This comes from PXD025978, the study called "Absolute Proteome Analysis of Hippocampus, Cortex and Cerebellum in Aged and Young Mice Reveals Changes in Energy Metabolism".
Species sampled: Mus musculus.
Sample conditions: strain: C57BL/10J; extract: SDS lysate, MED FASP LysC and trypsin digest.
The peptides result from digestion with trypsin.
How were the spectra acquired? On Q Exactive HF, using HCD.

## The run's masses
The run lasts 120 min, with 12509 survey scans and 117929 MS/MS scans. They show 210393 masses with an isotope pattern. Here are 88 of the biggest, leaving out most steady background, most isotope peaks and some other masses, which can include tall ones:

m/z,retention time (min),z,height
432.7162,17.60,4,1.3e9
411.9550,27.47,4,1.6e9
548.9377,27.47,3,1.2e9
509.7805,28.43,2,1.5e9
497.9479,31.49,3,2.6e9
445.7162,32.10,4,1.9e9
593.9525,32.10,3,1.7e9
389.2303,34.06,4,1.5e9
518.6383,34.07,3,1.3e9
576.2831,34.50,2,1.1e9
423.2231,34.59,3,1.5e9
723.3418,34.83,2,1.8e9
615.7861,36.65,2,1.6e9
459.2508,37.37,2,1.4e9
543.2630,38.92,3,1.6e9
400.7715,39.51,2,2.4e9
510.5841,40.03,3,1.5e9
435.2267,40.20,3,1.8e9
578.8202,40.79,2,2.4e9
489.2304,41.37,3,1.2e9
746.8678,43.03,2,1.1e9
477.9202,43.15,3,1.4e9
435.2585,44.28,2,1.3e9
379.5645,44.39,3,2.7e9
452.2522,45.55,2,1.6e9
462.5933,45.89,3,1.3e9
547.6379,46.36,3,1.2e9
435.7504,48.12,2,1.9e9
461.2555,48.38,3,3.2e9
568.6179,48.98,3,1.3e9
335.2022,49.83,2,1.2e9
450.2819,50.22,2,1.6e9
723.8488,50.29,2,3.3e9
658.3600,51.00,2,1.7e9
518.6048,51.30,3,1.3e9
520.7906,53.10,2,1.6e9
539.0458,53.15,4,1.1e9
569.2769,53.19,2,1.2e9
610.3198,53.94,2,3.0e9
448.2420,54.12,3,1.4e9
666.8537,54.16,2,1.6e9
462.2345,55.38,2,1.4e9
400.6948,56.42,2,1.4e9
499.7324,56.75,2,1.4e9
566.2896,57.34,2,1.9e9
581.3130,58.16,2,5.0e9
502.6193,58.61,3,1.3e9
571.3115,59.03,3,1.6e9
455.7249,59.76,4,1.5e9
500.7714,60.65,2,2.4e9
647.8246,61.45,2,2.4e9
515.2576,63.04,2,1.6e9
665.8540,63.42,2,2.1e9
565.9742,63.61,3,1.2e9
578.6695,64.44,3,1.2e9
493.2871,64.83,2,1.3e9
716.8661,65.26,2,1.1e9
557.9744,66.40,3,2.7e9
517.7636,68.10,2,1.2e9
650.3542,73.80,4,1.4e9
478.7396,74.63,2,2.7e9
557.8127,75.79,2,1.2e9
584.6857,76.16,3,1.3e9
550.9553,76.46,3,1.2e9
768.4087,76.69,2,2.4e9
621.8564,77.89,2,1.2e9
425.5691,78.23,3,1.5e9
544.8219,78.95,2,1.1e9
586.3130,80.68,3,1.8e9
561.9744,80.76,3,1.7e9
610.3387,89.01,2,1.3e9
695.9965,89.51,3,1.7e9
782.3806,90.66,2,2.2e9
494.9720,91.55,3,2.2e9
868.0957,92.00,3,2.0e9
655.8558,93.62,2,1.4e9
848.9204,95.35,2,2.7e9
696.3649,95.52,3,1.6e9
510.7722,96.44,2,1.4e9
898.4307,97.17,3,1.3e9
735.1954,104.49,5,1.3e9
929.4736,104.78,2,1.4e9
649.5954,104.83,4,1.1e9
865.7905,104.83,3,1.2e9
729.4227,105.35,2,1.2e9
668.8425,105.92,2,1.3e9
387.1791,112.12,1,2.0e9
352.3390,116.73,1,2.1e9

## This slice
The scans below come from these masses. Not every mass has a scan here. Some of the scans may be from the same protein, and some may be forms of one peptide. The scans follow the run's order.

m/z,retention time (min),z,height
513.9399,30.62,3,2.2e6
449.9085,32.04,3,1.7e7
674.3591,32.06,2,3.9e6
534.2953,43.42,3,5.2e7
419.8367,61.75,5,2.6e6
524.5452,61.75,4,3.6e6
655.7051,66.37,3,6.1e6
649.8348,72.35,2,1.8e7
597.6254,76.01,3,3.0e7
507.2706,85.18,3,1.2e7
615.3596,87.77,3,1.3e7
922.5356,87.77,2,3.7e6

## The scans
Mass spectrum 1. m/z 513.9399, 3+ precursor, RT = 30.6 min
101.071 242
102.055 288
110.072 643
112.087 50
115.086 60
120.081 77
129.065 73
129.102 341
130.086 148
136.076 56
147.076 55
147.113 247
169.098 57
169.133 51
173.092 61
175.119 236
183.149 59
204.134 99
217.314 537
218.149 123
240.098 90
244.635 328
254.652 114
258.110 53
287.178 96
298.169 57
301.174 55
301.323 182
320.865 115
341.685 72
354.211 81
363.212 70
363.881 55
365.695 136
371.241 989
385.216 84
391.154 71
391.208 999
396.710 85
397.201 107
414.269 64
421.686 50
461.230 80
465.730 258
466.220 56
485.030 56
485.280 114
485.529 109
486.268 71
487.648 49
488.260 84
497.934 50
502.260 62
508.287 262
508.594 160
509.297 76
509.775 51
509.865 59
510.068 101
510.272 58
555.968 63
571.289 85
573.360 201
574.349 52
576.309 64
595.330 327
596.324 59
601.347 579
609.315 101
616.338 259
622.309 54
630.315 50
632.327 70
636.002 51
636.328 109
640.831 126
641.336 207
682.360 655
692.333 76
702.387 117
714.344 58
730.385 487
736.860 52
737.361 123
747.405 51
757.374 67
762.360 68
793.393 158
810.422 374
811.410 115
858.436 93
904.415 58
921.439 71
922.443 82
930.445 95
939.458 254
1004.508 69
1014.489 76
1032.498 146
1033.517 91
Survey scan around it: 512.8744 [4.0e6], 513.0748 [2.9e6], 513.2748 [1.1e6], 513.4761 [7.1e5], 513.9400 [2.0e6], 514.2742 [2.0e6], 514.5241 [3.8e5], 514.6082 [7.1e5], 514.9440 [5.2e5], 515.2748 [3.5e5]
Sequence: RSFPIEQSSHPVR (confident, 99%)
Ions assigned: 101.071 imm Q | 102.055 imm E | 110.072 imm H | 112.087 imm R-NH3 | 120.081 imm F | 175.119 y1 | 240.098 internal EQ-H2O | 244.635 b4(2+) | 254.652 y4(2+) | 258.110 internal EQ | 298.169 y5(2+) | 301.174 b5(2+) | 341.685 y6(2+) | 354.211 y3-NH3 | 363.212 a3 | 365.695 b6(2+) | 371.241 y3 | 391.208 b3 | 396.710 y7-H2O(2+) | 397.201 y7-NH3(2+) | 461.230 y8-H2O(2+) | 488.260 b4 | 595.330 y5 | 601.347 b5 | 682.360 y6 | 702.387 a6 | 730.385 b6 | 793.393 y7-NH3 | 810.422 y7 | 858.436 b7 | 921.439 y8-H2O | 922.443 y8-NH3 | 939.458 y8 | 1004.508 a9 | 1014.489 b9-H2O | 1032.498 b9

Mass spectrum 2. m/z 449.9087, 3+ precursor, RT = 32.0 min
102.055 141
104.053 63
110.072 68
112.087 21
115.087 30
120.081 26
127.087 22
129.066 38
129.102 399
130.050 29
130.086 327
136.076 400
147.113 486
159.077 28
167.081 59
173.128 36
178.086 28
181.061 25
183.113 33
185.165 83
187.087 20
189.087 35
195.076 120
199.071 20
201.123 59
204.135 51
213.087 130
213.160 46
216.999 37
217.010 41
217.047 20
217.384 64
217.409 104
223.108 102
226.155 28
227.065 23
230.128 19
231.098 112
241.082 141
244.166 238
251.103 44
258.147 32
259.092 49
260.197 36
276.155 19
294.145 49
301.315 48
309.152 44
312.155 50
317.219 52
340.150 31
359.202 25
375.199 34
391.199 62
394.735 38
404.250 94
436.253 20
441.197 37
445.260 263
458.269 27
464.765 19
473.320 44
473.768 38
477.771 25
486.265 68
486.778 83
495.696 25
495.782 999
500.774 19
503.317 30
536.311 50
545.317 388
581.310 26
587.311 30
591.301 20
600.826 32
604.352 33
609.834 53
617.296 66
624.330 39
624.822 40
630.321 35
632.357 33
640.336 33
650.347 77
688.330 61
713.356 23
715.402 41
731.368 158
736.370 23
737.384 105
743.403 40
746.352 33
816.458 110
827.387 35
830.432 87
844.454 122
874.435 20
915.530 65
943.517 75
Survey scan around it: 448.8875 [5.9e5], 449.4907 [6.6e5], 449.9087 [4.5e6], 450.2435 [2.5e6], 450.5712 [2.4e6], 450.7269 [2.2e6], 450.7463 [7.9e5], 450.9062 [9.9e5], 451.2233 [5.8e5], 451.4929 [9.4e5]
Sequence: EEVTTREVSGIK (confident, 99%)
Ions assigned: 102.055 a1 | 112.087 imm R-NH3 | 129.102 y1-H2O | 130.086 y1-NH3 | 147.113 y1 | 173.128 internal VT-CO | 183.113 internal VT-H2O | 201.123 internal VT | 231.098 a2 | 241.082 b2-H2O | 259.092 b2 | 260.197 y2 | 317.219 y3 | 340.150 b3-H2O | 359.202 internal TTR | 394.735 y7(2+) | 404.250 y4 | 436.253 y8-H2O(2+) | 441.197 b4-H2O | 445.260 y8(2+) | 458.269 internal VTTR | 486.265 internal TREV | 486.778 y9-H2O(2+) | 495.782 y9(2+) | 503.317 y5 | 536.311 y10-H2O(2+) | 545.317 y10(2+) | 600.826 y11-H2O(2+) | 609.834 y11(2+) | 632.357 y6 | 827.387 b7-H2O

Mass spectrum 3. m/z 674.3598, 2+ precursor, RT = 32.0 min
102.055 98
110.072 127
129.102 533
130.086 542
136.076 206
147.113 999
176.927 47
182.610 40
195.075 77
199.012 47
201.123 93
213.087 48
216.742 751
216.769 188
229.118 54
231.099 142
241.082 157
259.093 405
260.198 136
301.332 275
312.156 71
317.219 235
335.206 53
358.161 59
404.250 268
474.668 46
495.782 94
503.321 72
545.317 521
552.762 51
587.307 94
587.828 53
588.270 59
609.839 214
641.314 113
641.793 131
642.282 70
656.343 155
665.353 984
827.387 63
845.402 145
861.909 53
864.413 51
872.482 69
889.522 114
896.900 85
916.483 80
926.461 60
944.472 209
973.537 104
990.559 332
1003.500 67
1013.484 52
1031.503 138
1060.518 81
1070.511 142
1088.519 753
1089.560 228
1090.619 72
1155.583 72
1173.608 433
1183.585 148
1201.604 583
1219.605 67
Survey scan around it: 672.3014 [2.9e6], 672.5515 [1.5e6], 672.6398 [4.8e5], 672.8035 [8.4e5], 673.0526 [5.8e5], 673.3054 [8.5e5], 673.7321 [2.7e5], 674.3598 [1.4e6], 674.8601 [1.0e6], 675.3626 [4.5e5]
The same neutral mass as scan 2, in a different charge state and at about the same time. Shared peaks include that scan's y1, y2, y3, y4, y5, y9(2+), y10(2+) and y11(2+).
Sequence: EEVTTREVSGIK (confident, 98%)
Ions assigned: 102.055 a1 | 129.102 y1-H2O | 130.086 y1-NH3 | 147.113 y1 | 201.123 internal VT | 229.118 internal EV | 231.099 a2 | 241.082 b2-H2O | 259.093 b2 | 260.198 y2 | 317.219 y3 | 358.161 b3 | 404.250 y4 | 495.782 y9(2+) | 503.321 y5 | 545.317 y10(2+) | 609.839 y11(2+) | 665.353 precursor-H2O(2+) | 827.387 b7-H2O | 845.402 b7 | 872.482 y8-NH3 | 926.461 b8-H2O | 944.472 b8 | 973.537 y9-NH3 | 990.559 y9 | 1003.500 a9 | 1013.484 b9-H2O | 1031.503 b9 | 1070.511 b10-H2O | 1088.519 b10 | 1173.608 a11 | 1201.604 b11

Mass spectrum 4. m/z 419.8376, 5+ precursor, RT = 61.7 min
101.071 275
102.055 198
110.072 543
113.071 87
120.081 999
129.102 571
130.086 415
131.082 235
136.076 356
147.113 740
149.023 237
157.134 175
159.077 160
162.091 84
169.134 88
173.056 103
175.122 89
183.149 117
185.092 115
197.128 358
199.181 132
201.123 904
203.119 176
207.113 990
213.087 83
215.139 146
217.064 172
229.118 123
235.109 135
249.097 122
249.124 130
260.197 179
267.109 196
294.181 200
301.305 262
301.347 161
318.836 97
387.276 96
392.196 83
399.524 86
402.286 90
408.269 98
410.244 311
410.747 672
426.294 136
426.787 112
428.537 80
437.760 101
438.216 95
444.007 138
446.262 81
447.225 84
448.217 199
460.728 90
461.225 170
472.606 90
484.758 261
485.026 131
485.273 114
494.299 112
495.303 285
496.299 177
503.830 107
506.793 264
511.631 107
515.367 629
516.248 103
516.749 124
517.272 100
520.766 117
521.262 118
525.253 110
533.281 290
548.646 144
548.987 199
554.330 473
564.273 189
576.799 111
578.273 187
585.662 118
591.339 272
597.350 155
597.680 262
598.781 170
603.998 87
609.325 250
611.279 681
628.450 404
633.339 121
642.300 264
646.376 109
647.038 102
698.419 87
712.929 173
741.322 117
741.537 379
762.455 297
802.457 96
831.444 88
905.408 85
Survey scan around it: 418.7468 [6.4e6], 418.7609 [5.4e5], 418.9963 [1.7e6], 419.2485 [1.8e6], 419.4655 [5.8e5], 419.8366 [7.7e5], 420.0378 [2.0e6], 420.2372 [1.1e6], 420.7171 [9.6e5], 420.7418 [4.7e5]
Sequence: ASFEHVDRFHQLILRVK (confident, 99%)
Ions assigned: 101.071 imm Q | 102.055 imm E | 110.072 imm H | 120.081 imm F | 129.102 y1-H2O | 130.086 y1-NH3 | 131.082 a2 | 147.113 y1 | 159.077 b2 | 402.286 y3 | 426.787 y7-NH3(2+) | 503.830 y8(2+) | 515.367 y4 | 554.330 y13(3+) | 597.350 y14(3+) | 597.680 y14(3+) isotope | 628.450 y5 | 646.376 y15(3+) | 712.929 y11(2+) | 741.537 y6 | 762.455 y12(2+)

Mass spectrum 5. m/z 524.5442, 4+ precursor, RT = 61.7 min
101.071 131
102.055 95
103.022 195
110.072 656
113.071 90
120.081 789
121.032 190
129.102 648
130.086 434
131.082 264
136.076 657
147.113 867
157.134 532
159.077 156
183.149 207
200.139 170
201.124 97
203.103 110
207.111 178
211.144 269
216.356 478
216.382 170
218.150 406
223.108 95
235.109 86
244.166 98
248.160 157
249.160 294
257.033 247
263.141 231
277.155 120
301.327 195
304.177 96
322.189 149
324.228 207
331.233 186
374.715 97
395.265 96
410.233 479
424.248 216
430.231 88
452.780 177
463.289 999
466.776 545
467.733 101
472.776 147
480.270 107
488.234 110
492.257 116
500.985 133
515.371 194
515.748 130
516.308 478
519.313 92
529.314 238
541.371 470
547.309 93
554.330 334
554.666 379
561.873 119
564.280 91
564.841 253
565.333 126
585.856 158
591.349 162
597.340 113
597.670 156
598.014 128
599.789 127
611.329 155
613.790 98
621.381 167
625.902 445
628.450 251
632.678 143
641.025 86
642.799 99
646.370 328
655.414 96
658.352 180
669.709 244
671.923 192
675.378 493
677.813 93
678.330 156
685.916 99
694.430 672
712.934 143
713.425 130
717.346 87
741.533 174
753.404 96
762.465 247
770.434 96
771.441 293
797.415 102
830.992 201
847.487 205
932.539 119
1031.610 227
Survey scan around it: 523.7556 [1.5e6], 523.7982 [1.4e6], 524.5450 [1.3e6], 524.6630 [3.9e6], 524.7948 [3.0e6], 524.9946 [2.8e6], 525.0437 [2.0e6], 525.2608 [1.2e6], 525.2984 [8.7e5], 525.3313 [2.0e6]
Same neutral mass as scan 4, at another charge and at about the same time. Shared peaks include that scan's y4, y5, y6, y11(2+), y12(2+), y13(3+), y14(3+) and y15(3+).
Sequence: ASFEHVDRFHQLILRVK (confident, 99%)
Ions assigned: 101.071 imm Q | 102.055 imm E | 110.072 imm H | 120.081 imm F | 129.102 y1-H2O | 130.086 y1-NH3 | 131.082 a2 | 147.113 y1 | 159.077 b2 | 515.371 y4 | 554.330 y13(3+) | 554.666 y13(3+) isotope | 597.340 y14(3+) | 597.670 y14(3+) isotope | 613.790 b10(2+) | 628.450 y5 | 646.370 y15(3+) | 655.414 y10(2+) | 675.378 y16(3+) | 677.813 b11(2+) | 712.934 y11(2+) | 741.533 y6 | 762.465 y12(2+) | 830.992 y13(2+)
Likely also present: ALHQRVNIVPILAK/3 at m/z 524.66, with 218.150 y2 | 322.189 b3 | 331.233 y3 | 541.371 y5 | 932.539 b8 | 1031.610 b9

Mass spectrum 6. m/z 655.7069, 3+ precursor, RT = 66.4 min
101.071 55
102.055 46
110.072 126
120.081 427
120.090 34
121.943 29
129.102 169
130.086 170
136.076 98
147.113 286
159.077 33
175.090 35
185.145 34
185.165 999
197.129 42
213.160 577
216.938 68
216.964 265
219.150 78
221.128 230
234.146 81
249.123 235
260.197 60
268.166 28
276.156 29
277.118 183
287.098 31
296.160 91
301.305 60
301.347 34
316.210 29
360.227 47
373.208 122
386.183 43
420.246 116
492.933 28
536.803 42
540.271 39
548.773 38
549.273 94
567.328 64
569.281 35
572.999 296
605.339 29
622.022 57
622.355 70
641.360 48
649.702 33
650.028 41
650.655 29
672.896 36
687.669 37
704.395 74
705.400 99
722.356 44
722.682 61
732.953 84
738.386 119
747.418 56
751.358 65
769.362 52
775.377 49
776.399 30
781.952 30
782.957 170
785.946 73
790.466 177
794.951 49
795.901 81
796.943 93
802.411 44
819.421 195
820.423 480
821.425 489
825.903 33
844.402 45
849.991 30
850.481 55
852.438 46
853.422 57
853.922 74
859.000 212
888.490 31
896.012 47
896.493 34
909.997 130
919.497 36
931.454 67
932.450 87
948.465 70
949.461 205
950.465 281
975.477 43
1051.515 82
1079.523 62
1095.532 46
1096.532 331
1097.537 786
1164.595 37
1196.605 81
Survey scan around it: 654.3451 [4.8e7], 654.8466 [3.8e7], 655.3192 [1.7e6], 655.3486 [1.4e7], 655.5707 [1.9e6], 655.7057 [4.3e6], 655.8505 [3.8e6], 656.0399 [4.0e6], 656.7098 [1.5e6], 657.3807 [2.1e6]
Sequence: TFHDLVRVIRQQVPEK (fairly confident, 90%)
Ions assigned: 101.071 imm Q | 102.055 imm E | 110.072 imm H | 120.081 imm F | 129.102 y1-H2O | 130.086 y1-NH3 | 147.113 y1 | 221.128 a2 | 249.123 b2 | 276.156 y2 | 373.208 y3 | 386.183 b3 | 572.999 y14(3+) | 622.022 y15(3+) | 622.355 y15(3+) isotope | 649.702 precursor-H2O(3+) | 650.028 precursor-NH3(3+) | 732.953 y12(2+) | 747.418 b12(2+) | 781.952 y13-NH3(2+) | 790.466 y13(2+) | 849.991 y14-H2O(2+) | 850.481 y14-NH3(2+) | 852.438 b7-NH3 | 859.000 y14(2+) | 909.997 b15(2+)
Likely also present: IVFEDGNISVSK/2 at m/z 654.34, with 213.160 b2 | 234.146 y2 | 360.227 b3 | 420.246 y4 | 704.395 y7 | 819.421 y8 | 948.465 y9 | 975.477 b9 | 1095.532 y10

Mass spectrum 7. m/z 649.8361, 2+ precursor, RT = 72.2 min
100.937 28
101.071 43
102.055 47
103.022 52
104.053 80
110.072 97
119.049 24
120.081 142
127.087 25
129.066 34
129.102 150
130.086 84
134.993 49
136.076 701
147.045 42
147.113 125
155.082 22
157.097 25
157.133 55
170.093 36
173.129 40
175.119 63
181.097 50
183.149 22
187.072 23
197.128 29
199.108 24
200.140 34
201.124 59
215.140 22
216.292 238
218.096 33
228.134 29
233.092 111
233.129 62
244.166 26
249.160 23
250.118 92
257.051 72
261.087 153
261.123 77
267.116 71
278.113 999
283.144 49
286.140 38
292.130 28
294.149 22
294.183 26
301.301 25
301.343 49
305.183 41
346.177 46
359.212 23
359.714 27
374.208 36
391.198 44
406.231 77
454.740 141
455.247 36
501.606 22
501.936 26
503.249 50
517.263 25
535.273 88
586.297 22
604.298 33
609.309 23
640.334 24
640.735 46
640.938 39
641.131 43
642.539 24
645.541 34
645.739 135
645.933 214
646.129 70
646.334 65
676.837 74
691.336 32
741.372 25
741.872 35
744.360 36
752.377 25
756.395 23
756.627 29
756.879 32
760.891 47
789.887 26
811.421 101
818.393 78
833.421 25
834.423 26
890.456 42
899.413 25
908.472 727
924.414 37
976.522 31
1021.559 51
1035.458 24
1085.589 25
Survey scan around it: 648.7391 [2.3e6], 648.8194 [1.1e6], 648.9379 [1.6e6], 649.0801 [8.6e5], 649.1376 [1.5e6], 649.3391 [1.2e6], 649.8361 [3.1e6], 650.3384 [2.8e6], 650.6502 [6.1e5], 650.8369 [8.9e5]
Sequence: YNIPYIETSAK (confident, 99%)
Ions assigned: 102.055 imm E | 129.102 y1-H2O | 130.086 y1-NH3 | 136.076 imm Y | 147.113 y1 | 200.140 y2-H2O | 201.124 y2-NH3 | 228.134 internal NI | 233.129 internal PY-CO | 250.118 a2 | 261.087 b2-NH3 | 261.123 internal PY | 278.113 b2 | 305.183 y3 | 374.208 internal IPY | 391.198 b3 | 406.231 y4 | 454.740 y8(2+) | 503.249 internal PYIE | 517.263 y5-H2O | 535.273 y5 | 604.298 internal PYIET | 811.421 y7 | 890.456 y8-H2O | 908.472 y8 | 1021.559 y9

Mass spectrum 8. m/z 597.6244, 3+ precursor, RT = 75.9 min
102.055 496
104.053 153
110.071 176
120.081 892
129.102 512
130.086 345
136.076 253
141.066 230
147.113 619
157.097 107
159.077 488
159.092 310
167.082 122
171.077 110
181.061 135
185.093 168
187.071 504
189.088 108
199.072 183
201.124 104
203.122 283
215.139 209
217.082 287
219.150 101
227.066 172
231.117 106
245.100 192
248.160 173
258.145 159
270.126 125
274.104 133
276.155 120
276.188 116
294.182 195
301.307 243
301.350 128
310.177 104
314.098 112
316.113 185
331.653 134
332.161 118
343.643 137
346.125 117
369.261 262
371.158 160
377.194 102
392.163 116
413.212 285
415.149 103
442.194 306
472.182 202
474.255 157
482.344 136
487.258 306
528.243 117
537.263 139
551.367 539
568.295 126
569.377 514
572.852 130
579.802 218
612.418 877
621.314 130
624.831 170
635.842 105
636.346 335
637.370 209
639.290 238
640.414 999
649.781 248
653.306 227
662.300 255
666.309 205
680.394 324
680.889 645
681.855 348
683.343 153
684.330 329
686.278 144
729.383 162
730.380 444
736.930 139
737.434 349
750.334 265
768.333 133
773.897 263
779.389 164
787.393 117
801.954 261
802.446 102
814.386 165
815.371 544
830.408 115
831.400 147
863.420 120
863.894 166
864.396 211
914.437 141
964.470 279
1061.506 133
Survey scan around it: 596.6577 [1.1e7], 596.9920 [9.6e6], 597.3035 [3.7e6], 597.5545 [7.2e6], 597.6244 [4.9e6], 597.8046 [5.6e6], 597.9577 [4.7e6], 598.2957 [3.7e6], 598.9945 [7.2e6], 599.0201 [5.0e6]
Sequence: EDSPNLREALENEFK (confident, 99%)
Ions assigned: 102.055 a1 | 120.081 imm F | 129.102 y1-H2O | 130.086 y1-NH3 | 147.113 y1 | 217.082 a2 | 227.066 b2-H2O | 294.182 y2 | 314.098 b3-H2O | 487.258 y12(3+) | 537.263 y4 | 568.295 y9(2+) | 624.831 y10(2+) | 666.309 y5 | 681.855 y11(2+) | 730.380 y12(2+) | 773.897 y13(2+) | 779.389 y6 | 831.400 y14(2+)
Likely also present: RGYFDEEMNRILSDPSDDTK/4 at m/z 597.77, with 248.160 y2 | 377.194 b3 | 639.290 b5 | 662.300 y6 | 768.333 b6

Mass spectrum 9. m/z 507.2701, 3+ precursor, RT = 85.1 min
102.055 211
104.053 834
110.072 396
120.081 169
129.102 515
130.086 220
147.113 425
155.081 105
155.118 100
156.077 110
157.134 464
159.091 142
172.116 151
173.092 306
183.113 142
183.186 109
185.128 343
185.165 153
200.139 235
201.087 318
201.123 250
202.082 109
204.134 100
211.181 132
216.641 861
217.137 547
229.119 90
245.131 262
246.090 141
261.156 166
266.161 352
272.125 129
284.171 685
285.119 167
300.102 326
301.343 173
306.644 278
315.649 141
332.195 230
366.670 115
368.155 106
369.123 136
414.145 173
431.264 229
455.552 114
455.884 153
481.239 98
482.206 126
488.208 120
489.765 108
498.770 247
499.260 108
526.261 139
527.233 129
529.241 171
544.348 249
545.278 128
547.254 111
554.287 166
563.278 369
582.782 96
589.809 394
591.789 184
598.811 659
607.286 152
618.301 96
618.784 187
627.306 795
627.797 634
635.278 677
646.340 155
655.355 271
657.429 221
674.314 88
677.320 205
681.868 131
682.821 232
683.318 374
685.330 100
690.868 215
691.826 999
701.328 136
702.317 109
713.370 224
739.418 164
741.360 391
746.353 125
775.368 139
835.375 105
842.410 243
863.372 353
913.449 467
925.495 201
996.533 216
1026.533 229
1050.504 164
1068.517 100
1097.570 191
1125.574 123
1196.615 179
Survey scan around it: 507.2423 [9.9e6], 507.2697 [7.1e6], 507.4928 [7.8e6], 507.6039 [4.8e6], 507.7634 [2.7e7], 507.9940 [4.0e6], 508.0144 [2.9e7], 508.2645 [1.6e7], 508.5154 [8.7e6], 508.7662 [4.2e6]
Sequence: DRESFPMILVANK (confident, 99%)
Ions assigned: 102.055 imm E | 104.053 imm M | 120.081 imm F | 129.102 y1-H2O | 130.086 y1-NH3 | 147.113 y1 | 261.156 y2 | 332.195 y3 | 366.670 b6(2+) | 431.264 y4 | 488.208 b4 | 544.348 y5 | 545.278 b9(2+) | 607.286 a5 | 635.278 b5 | 657.429 y6 | 835.375 a7 | 863.372 b7

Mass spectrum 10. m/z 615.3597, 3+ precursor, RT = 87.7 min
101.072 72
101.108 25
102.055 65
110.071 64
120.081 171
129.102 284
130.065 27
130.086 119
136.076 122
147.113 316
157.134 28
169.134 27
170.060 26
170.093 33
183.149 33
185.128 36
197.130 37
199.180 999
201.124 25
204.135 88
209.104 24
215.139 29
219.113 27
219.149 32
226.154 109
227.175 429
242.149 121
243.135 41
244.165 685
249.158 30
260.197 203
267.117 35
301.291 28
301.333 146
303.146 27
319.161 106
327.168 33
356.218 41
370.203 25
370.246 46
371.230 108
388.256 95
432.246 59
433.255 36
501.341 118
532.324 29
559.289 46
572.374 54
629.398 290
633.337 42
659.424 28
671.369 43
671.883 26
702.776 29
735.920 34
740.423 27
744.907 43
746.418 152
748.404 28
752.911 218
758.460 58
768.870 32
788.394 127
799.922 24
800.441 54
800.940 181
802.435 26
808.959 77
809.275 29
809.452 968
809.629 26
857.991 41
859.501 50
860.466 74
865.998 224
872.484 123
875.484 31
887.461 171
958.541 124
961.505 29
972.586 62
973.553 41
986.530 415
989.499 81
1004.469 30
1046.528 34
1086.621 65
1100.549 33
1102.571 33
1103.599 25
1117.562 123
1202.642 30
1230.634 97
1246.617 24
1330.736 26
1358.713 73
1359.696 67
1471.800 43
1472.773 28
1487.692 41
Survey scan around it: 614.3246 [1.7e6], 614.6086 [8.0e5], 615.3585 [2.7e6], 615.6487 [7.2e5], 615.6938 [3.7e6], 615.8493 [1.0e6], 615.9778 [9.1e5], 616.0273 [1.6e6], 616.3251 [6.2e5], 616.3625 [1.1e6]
Sequence: LLLYRVVDNEGALQLK (confident, 99%)
Ions assigned: 101.072 imm Q | 101.108 imm K | 102.055 imm E | 129.102 y1-H2O | 130.086 y1-NH3 | 136.076 imm Y | 147.113 y1 | 157.134 internal AL-CO | 185.128 internal AL | 199.180 a2 | 227.175 b2 | 242.149 internal LQ | 260.197 y2 | 370.246 y3-H2O | 371.230 y3-NH3 | 388.256 y3 | 433.255 internal LYR | 501.341 y4 | 532.324 internal LYRV | 572.374 y5 | 629.398 y6 | 659.424 b5 | 752.911 y13(2+) | 800.441 y14-H2O(2+) | 800.940 y14-NH3(2+) | 809.452 y14(2+) | 865.998 y15(2+) | 872.484 y8 | 972.586 b8 | 1086.621 b9

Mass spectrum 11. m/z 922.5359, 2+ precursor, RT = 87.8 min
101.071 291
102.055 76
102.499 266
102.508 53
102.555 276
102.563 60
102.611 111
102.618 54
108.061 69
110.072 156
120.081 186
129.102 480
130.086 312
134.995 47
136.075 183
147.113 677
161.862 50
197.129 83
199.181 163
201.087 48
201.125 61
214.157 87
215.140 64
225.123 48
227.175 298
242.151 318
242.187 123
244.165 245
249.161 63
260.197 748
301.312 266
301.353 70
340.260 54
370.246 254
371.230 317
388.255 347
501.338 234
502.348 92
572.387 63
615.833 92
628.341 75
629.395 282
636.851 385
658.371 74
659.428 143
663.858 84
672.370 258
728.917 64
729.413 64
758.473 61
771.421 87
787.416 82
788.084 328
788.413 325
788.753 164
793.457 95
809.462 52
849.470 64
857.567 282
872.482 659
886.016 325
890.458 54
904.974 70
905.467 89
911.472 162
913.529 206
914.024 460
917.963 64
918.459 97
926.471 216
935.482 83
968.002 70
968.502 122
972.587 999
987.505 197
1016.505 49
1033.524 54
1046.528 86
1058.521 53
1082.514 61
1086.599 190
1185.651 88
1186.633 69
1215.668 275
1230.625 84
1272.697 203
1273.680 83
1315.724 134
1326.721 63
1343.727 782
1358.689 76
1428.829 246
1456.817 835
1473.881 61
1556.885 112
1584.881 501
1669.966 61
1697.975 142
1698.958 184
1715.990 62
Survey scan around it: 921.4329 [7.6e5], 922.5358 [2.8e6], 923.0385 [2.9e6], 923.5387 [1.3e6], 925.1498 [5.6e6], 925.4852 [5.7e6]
Same neutral mass as scan 10, at another charge and at about the same time. Shared peaks include scan 10's y1, y2, y3, y4, y5, y6, y8 and y14(2+).
Sequence: LLLYRVVDNEGALQLK (confident, 99%)
Ions assigned: 101.071 imm Q | 102.055 imm E | 129.102 y1-H2O | 130.086 y1-NH3 | 136.075 imm Y | 147.113 y1 | 199.181 a2 | 214.157 internal LQ-CO | 227.175 b2 | 242.151 internal LQ | 242.187 y2-H2O | 260.197 y2 | 340.260 b3 | 370.246 y3-H2O | 371.230 y3-NH3 | 388.255 y3 | 501.338 y4 | 572.387 y5 | 628.341 b11-NH3(2+) | 629.395 y6 | 636.851 b11(2+) | 659.428 b5 | 663.858 b12-NH3(2+) | 672.370 b12(2+) | 728.917 b13(2+) | 729.413 b13(2+) isotope | 809.462 y14(2+) | 849.470 b15(2+) | 857.567 b7 | 872.482 y8 | 913.529 precursor-H2O(2+) | 914.024 precursor-NH3(2+) | 972.587 b8 | 987.505 y9 | 1086.599 y10 | 1185.651 y11 | 1215.668 b10 | 1272.697 b11 | 1326.721 b12-NH3 | 1343.727 b12 | 1428.829 a13 | 1456.817 b13 | 1556.885 a14 | 1584.881 b14 | 1669.966 a15 | 1697.975 b15

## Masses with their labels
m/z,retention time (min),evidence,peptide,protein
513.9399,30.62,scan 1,RSFPIEQSSHPVR,Wdr13
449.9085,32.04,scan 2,EEVTTREVSGIK,Lmnb2
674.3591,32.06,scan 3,EEVTTREVSGIK,Lmnb2
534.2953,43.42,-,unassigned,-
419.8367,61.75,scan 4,ASFEHVDRFHQLILRVK,Mras
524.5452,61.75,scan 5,ASFEHVDRFHQLILRVK,Mras
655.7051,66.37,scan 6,TFHDLVRVIRQQVPEK,Mras
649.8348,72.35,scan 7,YNIPYIETSAK,Mras
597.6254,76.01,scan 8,EDSPNLREALENEFK,Gsto1
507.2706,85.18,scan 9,DRESFPMILVANK,Mras
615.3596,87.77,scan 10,LLLYRVVDNEGALQLK,Wdr13
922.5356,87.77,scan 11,LLLYRVVDNEGALQLK,Wdr13

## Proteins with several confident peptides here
- Scans 1, 10 and 11: 2 peptides of WD repeat-containing protein 13 (Wdr13, Q91V09). These scans cover residues 381-409 of its 485 residues.
- Scans 4, 5, 6, 7 and 9: 4 peptides of Ras-related protein M-Ras (Mras, O08989). These scans cover residues 98-127, 148-158 and 167-182 of its 208 residues.